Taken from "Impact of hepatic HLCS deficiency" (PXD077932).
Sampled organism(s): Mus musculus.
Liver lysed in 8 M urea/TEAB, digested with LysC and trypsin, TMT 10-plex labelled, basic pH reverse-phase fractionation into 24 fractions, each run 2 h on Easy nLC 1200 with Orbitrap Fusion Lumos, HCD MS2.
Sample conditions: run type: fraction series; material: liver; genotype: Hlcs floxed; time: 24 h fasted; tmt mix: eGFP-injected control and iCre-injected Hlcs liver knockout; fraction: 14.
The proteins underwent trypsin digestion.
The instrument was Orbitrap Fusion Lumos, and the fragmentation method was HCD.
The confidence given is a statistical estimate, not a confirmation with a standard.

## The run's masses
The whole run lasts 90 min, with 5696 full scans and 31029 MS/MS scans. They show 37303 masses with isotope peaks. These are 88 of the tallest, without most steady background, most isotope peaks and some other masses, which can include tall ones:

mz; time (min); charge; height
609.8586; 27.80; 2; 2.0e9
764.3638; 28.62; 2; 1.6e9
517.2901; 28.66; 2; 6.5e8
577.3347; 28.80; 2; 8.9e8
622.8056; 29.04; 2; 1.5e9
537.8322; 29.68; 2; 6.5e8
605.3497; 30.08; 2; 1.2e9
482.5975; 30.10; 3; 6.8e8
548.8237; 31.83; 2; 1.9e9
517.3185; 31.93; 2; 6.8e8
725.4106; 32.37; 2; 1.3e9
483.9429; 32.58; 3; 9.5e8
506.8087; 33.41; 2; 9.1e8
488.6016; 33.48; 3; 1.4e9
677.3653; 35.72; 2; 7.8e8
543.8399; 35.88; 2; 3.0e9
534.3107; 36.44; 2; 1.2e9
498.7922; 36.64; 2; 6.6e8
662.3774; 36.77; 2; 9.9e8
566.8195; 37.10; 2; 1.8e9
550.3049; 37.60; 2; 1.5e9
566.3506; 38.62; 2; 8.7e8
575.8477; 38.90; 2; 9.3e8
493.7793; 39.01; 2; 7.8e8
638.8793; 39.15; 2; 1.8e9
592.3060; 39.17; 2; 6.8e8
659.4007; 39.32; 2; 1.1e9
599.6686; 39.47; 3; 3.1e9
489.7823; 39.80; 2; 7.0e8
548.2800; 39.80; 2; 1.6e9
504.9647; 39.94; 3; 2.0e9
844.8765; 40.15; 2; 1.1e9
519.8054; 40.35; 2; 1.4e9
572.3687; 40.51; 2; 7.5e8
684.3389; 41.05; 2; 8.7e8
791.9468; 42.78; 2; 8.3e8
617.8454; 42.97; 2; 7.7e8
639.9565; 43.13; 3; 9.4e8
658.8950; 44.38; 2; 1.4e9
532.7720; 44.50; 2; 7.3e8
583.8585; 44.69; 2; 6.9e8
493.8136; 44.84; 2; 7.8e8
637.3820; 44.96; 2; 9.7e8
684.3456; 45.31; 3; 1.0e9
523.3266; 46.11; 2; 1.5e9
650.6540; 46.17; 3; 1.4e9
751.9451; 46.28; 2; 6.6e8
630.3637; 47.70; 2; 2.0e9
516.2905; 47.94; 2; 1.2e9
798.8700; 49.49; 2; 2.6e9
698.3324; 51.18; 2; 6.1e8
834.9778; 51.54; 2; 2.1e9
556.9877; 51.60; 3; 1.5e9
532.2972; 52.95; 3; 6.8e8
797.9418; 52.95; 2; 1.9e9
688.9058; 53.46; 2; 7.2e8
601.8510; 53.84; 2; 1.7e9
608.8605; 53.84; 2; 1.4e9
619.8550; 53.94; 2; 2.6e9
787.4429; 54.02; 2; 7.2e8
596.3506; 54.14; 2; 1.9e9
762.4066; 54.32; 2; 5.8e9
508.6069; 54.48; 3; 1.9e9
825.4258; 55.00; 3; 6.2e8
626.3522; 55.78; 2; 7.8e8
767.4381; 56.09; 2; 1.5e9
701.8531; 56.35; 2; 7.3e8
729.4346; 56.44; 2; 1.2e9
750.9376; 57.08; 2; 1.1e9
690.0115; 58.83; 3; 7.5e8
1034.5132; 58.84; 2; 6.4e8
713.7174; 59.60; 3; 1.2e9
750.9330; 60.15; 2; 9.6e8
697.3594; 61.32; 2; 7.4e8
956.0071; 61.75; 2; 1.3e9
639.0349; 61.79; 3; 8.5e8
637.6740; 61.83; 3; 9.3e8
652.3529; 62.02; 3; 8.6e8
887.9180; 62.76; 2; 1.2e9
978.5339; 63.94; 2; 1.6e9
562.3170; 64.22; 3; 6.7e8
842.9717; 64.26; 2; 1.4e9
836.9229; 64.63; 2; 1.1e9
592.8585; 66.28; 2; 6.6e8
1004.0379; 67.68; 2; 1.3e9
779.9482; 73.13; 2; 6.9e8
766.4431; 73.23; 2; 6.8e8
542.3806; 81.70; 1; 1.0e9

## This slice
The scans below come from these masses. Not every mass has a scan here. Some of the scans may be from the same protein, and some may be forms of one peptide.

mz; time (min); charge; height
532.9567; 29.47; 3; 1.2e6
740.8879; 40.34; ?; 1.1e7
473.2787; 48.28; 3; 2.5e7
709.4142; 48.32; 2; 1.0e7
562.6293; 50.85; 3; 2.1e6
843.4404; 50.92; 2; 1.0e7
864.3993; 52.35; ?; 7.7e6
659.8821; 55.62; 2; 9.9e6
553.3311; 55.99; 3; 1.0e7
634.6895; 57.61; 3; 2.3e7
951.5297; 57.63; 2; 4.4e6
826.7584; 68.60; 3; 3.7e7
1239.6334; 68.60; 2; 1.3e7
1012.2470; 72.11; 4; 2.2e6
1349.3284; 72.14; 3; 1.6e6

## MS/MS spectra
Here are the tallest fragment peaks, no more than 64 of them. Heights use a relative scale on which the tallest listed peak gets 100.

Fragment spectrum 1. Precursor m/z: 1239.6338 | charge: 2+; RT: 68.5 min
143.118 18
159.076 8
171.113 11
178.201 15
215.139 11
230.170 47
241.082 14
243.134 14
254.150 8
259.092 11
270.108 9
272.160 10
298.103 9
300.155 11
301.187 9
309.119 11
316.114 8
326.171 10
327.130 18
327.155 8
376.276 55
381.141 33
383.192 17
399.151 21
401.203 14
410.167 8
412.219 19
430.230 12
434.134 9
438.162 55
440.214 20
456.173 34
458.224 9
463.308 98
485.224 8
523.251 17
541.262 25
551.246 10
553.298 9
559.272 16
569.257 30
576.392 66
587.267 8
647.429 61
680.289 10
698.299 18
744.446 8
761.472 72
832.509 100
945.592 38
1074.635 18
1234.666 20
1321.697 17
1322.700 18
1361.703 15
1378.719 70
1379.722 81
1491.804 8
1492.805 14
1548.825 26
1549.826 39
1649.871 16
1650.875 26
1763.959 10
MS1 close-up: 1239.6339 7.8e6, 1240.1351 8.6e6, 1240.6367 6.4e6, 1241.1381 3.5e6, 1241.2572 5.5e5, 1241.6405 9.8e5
Labelled peaks:
376.276,y1+
463.308,y2+
576.392,y3+
647.429,y4+
761.472,y5+
832.509,y6+
945.592,y7+
1074.635,y8+
1234.666,y9+
1321.697,y10+
1378.719,y11+
1491.804,y12+
1548.825,y13+
1649.871,y14+
259.092,b2+
316.114,b3+
587.267,b6+
744.446,y5-NH3+
1361.703,y11-NH3+
241.082,b2-H2O+
298.103,b3-H2O+
399.151,b4-H2O+
456.173,b5-H2O+
569.257,b6-H2O+
698.299,b7-H2O+
559.272,a6+
143.118,int GI-CO
159.076,int GT
171.113,int GI
215.139,int LT
243.134,int IE
254.150,int TGI-H2O
272.160,int TGI
300.155,int GIE
401.203,int TGIE
434.134,int GSC(+57.02)E
230.170,cleaved tag
1322.700,y10+ 13C
1379.722,y11+ 13C
1492.805,y12+ 13C
1549.826,y13+ 13C
1650.875,y14+ 13C
Candidate sequences:
1) EEGTGIELTGIGSC(+57.02)EIANALSK(+229.16) - 0.99
From: Pregnancy zone protein (Pzp, Q61838)

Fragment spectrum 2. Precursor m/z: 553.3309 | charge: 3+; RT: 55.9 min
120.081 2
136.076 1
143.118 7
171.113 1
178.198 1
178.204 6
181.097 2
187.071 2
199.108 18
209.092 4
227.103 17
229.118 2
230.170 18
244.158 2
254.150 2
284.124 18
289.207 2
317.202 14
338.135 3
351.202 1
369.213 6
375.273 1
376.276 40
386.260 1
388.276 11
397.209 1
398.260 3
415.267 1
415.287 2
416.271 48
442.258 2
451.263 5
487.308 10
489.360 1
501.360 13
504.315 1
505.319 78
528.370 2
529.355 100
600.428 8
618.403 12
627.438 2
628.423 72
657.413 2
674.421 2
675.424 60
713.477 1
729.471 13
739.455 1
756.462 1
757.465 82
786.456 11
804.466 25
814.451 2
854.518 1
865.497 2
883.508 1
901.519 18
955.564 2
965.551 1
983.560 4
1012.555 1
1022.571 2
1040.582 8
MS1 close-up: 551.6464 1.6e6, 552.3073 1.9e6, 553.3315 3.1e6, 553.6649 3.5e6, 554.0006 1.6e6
Labelled peaks:
376.276,y1+
505.319,y2+
618.403,y3+
675.424,y4+
804.466,y5+
901.519,y6+
451.263,y6++
317.202,b1+
416.271,b2+
529.355,b3+
628.423,b4+
757.465,b5+
854.518,b6+
983.560,b7+
1040.582,b8+
487.308,y2-H2O+
244.158,y2-H2O++
657.413,y4-H2O+
786.456,y5-H2O+
883.508,y6-H2O+
442.258,y6-H2O++
1012.555,y7-H2O+
398.260,b2-H2O+
739.455,b5-H2O+
965.551,b7-H2O+
1022.571,b8-H2O+
289.207,a1+
388.276,a2+
501.360,a3+
600.428,a4+
729.471,a5+
955.564,a7+
143.118,int GI-CO
171.113,int GI
187.071,int EG
199.108,int EP-CO
209.092,int EP-H2O
227.103,int EP
229.118,int VE
284.124,int PEG
397.209,int PEGI
230.170,cleaved tag
Candidate sequences:
1) (+229.16)-SVIVEPEGIEK(+229.16) - 0.99
From: Pregnancy zone protein (Pzp, Q61838)

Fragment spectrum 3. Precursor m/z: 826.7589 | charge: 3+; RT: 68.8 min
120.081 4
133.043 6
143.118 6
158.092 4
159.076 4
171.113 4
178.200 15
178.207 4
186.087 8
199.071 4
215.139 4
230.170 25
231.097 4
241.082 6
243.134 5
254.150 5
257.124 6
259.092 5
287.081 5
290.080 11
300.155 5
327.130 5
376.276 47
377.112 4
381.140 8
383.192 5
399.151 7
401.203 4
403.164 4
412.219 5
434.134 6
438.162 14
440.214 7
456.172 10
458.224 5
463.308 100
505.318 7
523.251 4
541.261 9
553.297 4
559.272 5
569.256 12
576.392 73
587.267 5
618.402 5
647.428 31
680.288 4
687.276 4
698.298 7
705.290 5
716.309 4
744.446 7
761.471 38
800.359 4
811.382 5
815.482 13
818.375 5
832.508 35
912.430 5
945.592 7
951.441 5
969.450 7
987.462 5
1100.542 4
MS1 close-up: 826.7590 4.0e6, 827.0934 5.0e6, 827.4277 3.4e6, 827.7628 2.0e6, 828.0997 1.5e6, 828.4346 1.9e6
The same neutral mass as scan 1, at another charge and at about the same time. Shared peaks include that scan's b6+, y1+, y2+, y3+, y4+, y5+, y6+ and y7+.
Labelled peaks:
376.276,y1+
463.308,y2+
576.392,y3+
647.428,y4+
761.471,y5+
832.508,y6+
945.592,y7+
259.092,b2+
587.267,b6+
716.309,b7+
987.462,b10+
1100.542,b11+
744.446,y5-NH3+
815.482,y6-NH3+
241.082,b2-H2O+
399.151,b4-H2O+
456.172,b5-H2O+
569.256,b6-H2O+
698.298,b7-H2O+
811.382,b8-H2O+
912.430,b9-H2O+
969.450,b10-H2O+
231.097,a2+
559.272,a6+
143.118,int GI-CO
158.092,int AN-CO
159.076,int GT
171.113,int GI
186.087,int AN
215.139,int LT
243.134,int IE
257.124,int ANA
290.080,int C(+57.02)E
300.155,int GIE
377.112,int SC(+57.02)E
401.203,int TGIE
403.164,int C(+57.02)EI
434.134,int GSC(+57.02)E
133.043,C(cam) immonium
230.170,cleaved tag
Candidate sequences:
1) EEGTGIELTGIGSC(+57.02)EIANALSK(+229.16) - 0.99
From: Pregnancy zone protein (Pzp, Q61838)

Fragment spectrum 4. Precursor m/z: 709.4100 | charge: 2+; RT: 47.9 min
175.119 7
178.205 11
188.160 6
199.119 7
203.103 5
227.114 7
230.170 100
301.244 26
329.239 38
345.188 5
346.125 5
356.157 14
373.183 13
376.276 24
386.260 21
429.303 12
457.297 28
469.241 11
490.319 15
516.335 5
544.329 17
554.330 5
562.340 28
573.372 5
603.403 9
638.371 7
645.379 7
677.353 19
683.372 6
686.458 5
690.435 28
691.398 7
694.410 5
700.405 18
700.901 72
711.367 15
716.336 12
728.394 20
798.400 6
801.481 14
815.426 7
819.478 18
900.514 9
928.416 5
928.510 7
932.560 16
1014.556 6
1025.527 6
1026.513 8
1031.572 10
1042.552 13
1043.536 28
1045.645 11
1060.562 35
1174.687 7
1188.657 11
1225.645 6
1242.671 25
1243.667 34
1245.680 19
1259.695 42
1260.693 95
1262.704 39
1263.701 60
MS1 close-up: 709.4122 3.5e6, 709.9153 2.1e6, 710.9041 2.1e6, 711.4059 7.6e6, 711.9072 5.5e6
Labelled peaks:
376.276,y1+
490.319,y2+
603.403,y3+
690.435,y4+
819.478,y5+
932.560,y6+
1045.645,y7+
1174.687,y8+
373.183,b3+
728.394,b6+
815.426,b7+
928.510,b8+
1042.552,b9+
227.114,b2-NH3+
356.157,b3-NH3+
469.241,b4-NH3+
711.367,b6-NH3+
798.400,b7-NH3+
1025.527,b9-NH3+
345.188,a3+
900.514,a8+
1014.556,a9+
700.405,prec-H2O++
700.901,prec-NH3++
230.170,cleaved tag
Candidate sequences:
1) RSELLESLNK(+229.16) - 0.90
From: Pregnancy zone protein (Pzp, Q61838)

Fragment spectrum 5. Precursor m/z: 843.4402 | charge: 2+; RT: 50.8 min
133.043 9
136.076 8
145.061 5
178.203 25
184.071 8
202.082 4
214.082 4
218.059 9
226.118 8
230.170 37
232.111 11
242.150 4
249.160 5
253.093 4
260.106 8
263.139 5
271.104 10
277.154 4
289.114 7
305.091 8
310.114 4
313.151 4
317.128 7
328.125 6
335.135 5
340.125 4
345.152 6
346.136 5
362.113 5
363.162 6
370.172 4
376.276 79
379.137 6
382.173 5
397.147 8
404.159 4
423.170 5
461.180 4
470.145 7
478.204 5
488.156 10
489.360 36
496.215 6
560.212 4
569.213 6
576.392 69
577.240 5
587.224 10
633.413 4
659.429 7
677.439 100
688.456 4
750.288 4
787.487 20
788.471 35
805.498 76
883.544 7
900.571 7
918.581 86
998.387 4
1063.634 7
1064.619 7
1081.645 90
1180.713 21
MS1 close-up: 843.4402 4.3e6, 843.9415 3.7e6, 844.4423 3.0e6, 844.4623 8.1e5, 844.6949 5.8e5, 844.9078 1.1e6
Labelled peaks:
376.276,y1+
489.360,y2+
576.392,y3+
677.439,y4+
805.498,y5+
918.581,y6+
1081.645,y7+
1180.713,y8+
145.061,b2+
202.082,b3+
289.114,b4+
346.136,b5+
659.429,y4-H2O+
787.487,y5-H2O+
788.471,y5-NH3+
900.571,y6-H2O+
1063.634,y7-H2O+
1064.619,y7-NH3+
184.071,b3-H2O+
271.104,b4-H2O+
328.125,b5-H2O+
488.156,b6-H2O+
587.224,b7-H2O+
750.288,b8-H2O+
218.059,int GC(+57.02)
232.111,int C(+57.02)V-CO
242.150,int LQ
249.160,int YL-CO
260.106,int C(+57.02)V
263.139,int VY
277.154,int YL
305.091,int SGC(+57.02)
317.128,int GC(+57.02)V
362.113,int GSGC(+57.02)
404.159,int SGC(+57.02)V
423.170,int C(+57.02)VY
133.043,C(cam) immonium
136.076,Y immonium
230.170,cleaved tag
Candidate sequences:
1) GSGSGC(+57.02)VYLQTSLK(+229.16) - 0.99
From: Pregnancy zone protein (Pzp, Q61838)

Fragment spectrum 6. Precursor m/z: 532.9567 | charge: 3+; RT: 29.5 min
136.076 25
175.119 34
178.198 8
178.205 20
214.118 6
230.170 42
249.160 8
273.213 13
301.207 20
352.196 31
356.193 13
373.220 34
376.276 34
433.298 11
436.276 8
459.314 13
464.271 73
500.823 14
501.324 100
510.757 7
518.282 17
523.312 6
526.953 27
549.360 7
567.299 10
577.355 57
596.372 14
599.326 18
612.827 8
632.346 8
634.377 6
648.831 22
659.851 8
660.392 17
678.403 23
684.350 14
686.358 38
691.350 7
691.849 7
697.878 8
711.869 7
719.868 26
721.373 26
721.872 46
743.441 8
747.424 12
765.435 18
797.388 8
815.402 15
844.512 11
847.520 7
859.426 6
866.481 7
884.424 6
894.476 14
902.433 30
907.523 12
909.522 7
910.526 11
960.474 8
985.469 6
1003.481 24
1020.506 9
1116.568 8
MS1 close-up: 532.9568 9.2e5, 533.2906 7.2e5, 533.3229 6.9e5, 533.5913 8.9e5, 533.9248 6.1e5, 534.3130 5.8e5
Labelled peaks:
175.119,y1+
373.220,y3+
352.196,y6++
1020.506,y9+
510.757,y9++
567.299,y10++
648.831,y11++
301.207,b1+
464.271,b2+
577.355,b3+
678.403,b4+
765.435,b5+
894.476,b6+
612.827,b9++
711.869,b11++
356.193,y3-NH3+
599.326,y5-NH3+
686.358,y6-NH3+
815.402,y7-NH3+
902.433,y8-NH3+
1003.481,y9-NH3+
1116.568,y10-NH3+
660.392,b4-H2O+
747.424,b5-H2O+
273.213,a1+
436.276,a2+
549.360,a3+
866.481,a6+
526.953,prec-H2O+++
136.076,Y immonium
230.170,cleaved tag
Candidate sequences:
1) (+229.16)-AYLTSESSRPTR - 0.99
From: Pregnancy zone protein (Pzp, Q61838)

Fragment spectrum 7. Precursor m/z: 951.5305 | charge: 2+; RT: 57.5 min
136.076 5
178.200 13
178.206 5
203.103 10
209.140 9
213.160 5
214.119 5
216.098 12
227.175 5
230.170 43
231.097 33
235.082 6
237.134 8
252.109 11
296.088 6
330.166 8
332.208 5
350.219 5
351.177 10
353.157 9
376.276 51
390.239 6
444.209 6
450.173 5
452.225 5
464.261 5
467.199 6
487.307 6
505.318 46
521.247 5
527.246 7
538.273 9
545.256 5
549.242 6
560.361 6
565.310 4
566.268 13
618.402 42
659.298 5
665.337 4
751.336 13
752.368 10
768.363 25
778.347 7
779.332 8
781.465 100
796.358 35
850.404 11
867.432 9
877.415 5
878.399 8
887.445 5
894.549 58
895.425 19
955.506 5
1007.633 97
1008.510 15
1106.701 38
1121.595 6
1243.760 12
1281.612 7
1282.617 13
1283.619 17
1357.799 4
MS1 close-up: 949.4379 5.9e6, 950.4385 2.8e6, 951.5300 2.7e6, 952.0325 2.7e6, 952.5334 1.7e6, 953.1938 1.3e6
Labelled peaks:
376.276,y1+
505.318,y2+
618.402,y3+
781.465,y4+
894.549,y5+
1007.633,y6+
1106.701,y7+
1243.760,y8+
1357.799,y9+
231.097,b2+
330.166,b3+
444.209,b4+
545.256,b5+
659.298,b6+
796.358,b7+
895.425,b8+
1008.510,b9+
1121.595,b10+
487.307,y2-H2O+
527.246,b5-H2O+
778.347,b7-H2O+
779.332,b7-NH3+
877.415,b8-H2O+
878.399,b8-NH3+
203.103,a2+
768.363,a7+
867.432,a8+
209.140,int HV-CO
213.160,int VL
214.119,int VN
216.098,int NT
227.175,int LI
237.134,int HV
252.109,int NH
350.219,int HVL
351.177,int NHV
353.157,int TNH
390.239,int LIY
452.225,int TNHV
464.261,int NHVL
467.199,int NTNH
136.076,Y immonium
230.170,cleaved tag
Candidate sequences:
1) TEVNTNHVLIYIEK(+229.16) - 0.99
From: Pregnancy zone protein (Pzp, Q61838)

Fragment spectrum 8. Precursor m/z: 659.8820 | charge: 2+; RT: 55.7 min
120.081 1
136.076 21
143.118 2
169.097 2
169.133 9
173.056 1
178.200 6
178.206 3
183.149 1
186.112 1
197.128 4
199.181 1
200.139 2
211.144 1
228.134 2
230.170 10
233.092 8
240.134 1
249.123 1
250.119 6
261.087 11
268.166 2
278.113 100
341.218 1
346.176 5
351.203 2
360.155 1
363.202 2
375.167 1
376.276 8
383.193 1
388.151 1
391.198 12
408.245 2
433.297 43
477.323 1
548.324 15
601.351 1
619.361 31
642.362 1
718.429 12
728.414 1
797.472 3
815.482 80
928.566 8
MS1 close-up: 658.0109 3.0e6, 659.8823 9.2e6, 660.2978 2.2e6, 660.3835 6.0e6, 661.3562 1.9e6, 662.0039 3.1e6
Labelled peaks:
376.276,y1+
433.297,y2+
548.324,y3+
619.361,y4+
718.429,y5+
815.482,y6+
408.245,y6++
928.566,y7+
278.113,b2+
391.198,b3+
601.351,y4-H2O+
351.203,y5-NH3++
797.472,y6-H2O+
261.087,b2-NH3+
250.119,a2+
363.202,a3+
169.133,int PV-CO
173.056,int DG
183.149,int LP-CO
197.128,int PV
200.139,int NI-CO
211.144,int LP
228.134,int NI
268.166,int PVA
341.218,int NIL
383.193,int PVAD
136.076,Y immonium
230.170,cleaved tag
Candidate sequences:
1) YNILPVADGK(+229.16) - 0.99
From: Pregnancy zone protein (Pzp, Q61838)

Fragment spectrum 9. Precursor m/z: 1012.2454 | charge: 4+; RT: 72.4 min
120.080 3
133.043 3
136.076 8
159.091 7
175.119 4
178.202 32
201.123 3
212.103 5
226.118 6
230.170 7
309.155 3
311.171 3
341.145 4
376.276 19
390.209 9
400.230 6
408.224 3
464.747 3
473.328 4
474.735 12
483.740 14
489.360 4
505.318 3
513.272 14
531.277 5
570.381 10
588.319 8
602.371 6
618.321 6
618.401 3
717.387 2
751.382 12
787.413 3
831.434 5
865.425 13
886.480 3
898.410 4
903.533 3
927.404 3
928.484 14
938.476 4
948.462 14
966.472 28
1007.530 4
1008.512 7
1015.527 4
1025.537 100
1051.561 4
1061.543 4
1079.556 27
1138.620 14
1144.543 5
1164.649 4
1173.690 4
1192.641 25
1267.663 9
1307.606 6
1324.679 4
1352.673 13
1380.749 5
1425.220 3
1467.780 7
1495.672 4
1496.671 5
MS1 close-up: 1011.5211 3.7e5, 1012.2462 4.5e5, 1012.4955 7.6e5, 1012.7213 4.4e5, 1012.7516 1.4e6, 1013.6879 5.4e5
Labelled peaks:
175.119,y1+
390.209,y4+
618.321,y6+
717.387,y7+
831.434,y8+
928.484,y9+
464.747,y9++
1025.537,y10+
513.272,y10++
1138.620,y11+
1267.663,y12+
1380.749,y13+
1467.780,y14+
588.319,b3+
751.382,b4+
865.425,b5+
966.472,b6+
1079.556,b7+
1192.641,b8+
1352.673,b9+
1007.530,y10-H2O+
1008.512,y10-NH3+
948.462,b6-H2O+
1061.543,b7-H2O+
938.476,a6+
1051.561,a7+
1164.649,a8+
1324.679,a9+
201.123,int SL
212.103,int PN
226.118,int PQ
309.155,int PPN
311.171,int PNV
341.145,int PQD
408.224,int PPNV
133.043,C(cam) immonium
136.076,Y immonium
159.091,W immonium
230.170,cleaved tag
Candidate sequences:
1) (+229.16)-EQTYNTLLC(+57.02)PQDTELQDNWSLELPPNVVEGSAR - 0.99
From: Pregnancy zone protein (Pzp, Q61838)

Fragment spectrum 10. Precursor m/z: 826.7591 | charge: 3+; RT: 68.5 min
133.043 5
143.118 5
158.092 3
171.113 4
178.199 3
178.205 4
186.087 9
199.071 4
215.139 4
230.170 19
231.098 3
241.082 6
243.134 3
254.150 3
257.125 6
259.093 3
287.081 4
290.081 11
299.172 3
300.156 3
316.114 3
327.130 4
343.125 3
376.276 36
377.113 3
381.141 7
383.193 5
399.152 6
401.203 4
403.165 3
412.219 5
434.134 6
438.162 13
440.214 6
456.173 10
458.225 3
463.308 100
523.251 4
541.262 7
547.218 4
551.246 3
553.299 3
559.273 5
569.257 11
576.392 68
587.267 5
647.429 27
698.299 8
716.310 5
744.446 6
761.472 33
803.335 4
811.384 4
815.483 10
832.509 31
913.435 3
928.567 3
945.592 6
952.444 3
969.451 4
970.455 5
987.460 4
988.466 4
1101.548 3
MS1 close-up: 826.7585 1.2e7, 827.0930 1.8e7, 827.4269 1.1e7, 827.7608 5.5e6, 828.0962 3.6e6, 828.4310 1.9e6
The same precursor as scan 3 and at about the same time. Shared peaks include scan 3's b10+, y1+, y2+, y3+, y4+, y5+, y6+ and y7+.
Labelled peaks:
376.276,y1+
463.308,y2+
576.392,y3+
647.429,y4+
761.472,y5+
832.509,y6+
945.592,y7+
259.093,b2+
316.114,b3+
587.267,b6+
716.310,b7+
987.460,b10+
744.446,y5-NH3+
815.483,y6-NH3+
928.567,y7-NH3+
241.082,b2-H2O+
399.152,b4-H2O+
456.173,b5-H2O+
569.257,b6-H2O+
698.299,b7-H2O+
811.384,b8-H2O+
969.451,b10-H2O+
231.098,a2+
559.273,a6+
143.118,int GI-CO
158.092,int AN-CO
171.113,int GI
186.087,int AN
215.139,int LT
243.134,int IE
257.125,int ANA
290.081,int C(+57.02)E
299.172,int IAN
300.156,int GIE
377.113,int SC(+57.02)E
401.203,int TGIE
403.165,int C(+57.02)EI
434.134,int GSC(+57.02)E
133.043,C(cam) immonium
230.170,cleaved tag
970.455,b10-H2O+ 13C
988.466,b10+ 13C
Candidate sequences:
1) EEGTGIELTGIGSC(+57.02)EIANALSK(+229.16) - 0.99
From: Pregnancy zone protein (Pzp, Q61838)

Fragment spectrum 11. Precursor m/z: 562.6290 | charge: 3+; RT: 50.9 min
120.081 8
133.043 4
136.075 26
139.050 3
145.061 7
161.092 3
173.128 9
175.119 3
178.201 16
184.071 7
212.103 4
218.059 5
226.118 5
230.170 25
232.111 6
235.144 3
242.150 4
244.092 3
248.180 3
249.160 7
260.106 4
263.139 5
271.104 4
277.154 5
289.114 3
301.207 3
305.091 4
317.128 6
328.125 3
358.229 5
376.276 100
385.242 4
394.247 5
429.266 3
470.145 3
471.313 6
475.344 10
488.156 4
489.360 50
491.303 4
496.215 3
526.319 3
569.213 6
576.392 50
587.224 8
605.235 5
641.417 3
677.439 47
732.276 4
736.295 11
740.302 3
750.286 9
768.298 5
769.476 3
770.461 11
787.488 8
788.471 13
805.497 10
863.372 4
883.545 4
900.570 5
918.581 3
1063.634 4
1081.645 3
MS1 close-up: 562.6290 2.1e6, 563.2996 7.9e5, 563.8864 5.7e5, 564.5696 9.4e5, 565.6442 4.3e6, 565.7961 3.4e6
The same neutral mass as scan 5, at another charge and at about the same time. Shared peaks include scan 5's b4+, y1+, y2+, y3+, y4+, y5+, y6+ and y7+.
Labelled peaks:
376.276,y1+
489.360,y2+
576.392,y3+
677.439,y4+
805.497,y5+
918.581,y6+
1081.645,y7+
145.061,b2+
289.114,b4+
605.235,b7+
768.298,b8+
787.488,y5-H2O+
788.471,y5-NH3+
394.247,y5-H2O++
900.570,y6-H2O+
1063.634,y7-H2O+
184.071,b3-H2O+
271.104,b4-H2O+
328.125,b5-H2O+
488.156,b6-H2O+
587.224,b7-H2O+
750.286,b8-H2O+
863.372,b9-H2O+
740.302,a8+
218.059,int GC(+57.02)
232.111,int C(+57.02)V-CO
235.144,int VY-CO
242.150,int LQ
249.160,int YL-CO
260.106,int C(+57.02)V
263.139,int VY
277.154,int YL
305.091,int SGC(+57.02)
317.128,int GC(+57.02)V
133.043,C(cam) immonium
136.075,Y immonium
230.170,cleaved tag
Candidate sequences:
1) GSGSGC(+57.02)VYLQTSLK(+229.16) - 0.99
From: Pregnancy zone protein (Pzp, Q61838)

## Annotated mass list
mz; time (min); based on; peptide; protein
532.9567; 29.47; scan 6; (+229.16)-AYLTSESSRPTR; Pzp
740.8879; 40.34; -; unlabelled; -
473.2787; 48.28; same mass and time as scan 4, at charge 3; RSELLESLNK(+229.16); Pzp
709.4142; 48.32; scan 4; RSELLESLNK(+229.16); Pzp
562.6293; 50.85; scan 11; GSGSGC(+57.02)VYLQTSLK(+229.16); Pzp
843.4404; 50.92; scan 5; GSGSGC(+57.02)VYLQTSLK(+229.16); Pzp
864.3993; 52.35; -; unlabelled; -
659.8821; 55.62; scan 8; YNILPVADGK(+229.16); Pzp
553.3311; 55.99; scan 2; (+229.16)-SVIVEPEGIEK(+229.16); Pzp
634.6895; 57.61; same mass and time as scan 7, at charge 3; TEVNTNHVLIYIEK(+229.16); Pzp
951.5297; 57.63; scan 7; TEVNTNHVLIYIEK(+229.16); Pzp
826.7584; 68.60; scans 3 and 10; EEGTGIELTGIGSC(+57.02)EIANALSK(+229.16); Pzp
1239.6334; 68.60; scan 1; EEGTGIELTGIGSC(+57.02)EIANALSK(+229.16); Pzp
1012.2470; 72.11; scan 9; (+229.16)-EQTYNTLLC(+57.02)PQDTELQDNWSLELPPNVVEGSAR; Pzp
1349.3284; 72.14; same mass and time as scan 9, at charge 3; (+229.16)-EQTYNTLLC(+57.02)PQDTELQDNWSLELPPNVVEGSAR; Pzp

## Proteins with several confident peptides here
- Scans 1, 2, 3, 4, 5, 6, 7, 8, 9, 10 and 11: 8 peptides of Pregnancy zone protein (Pzp, Q61838). These scans cover residues 327-348, 914-957, 1175-1184, 1228-1239, 1334-1357 and 1427-1440 of its 1495 residues.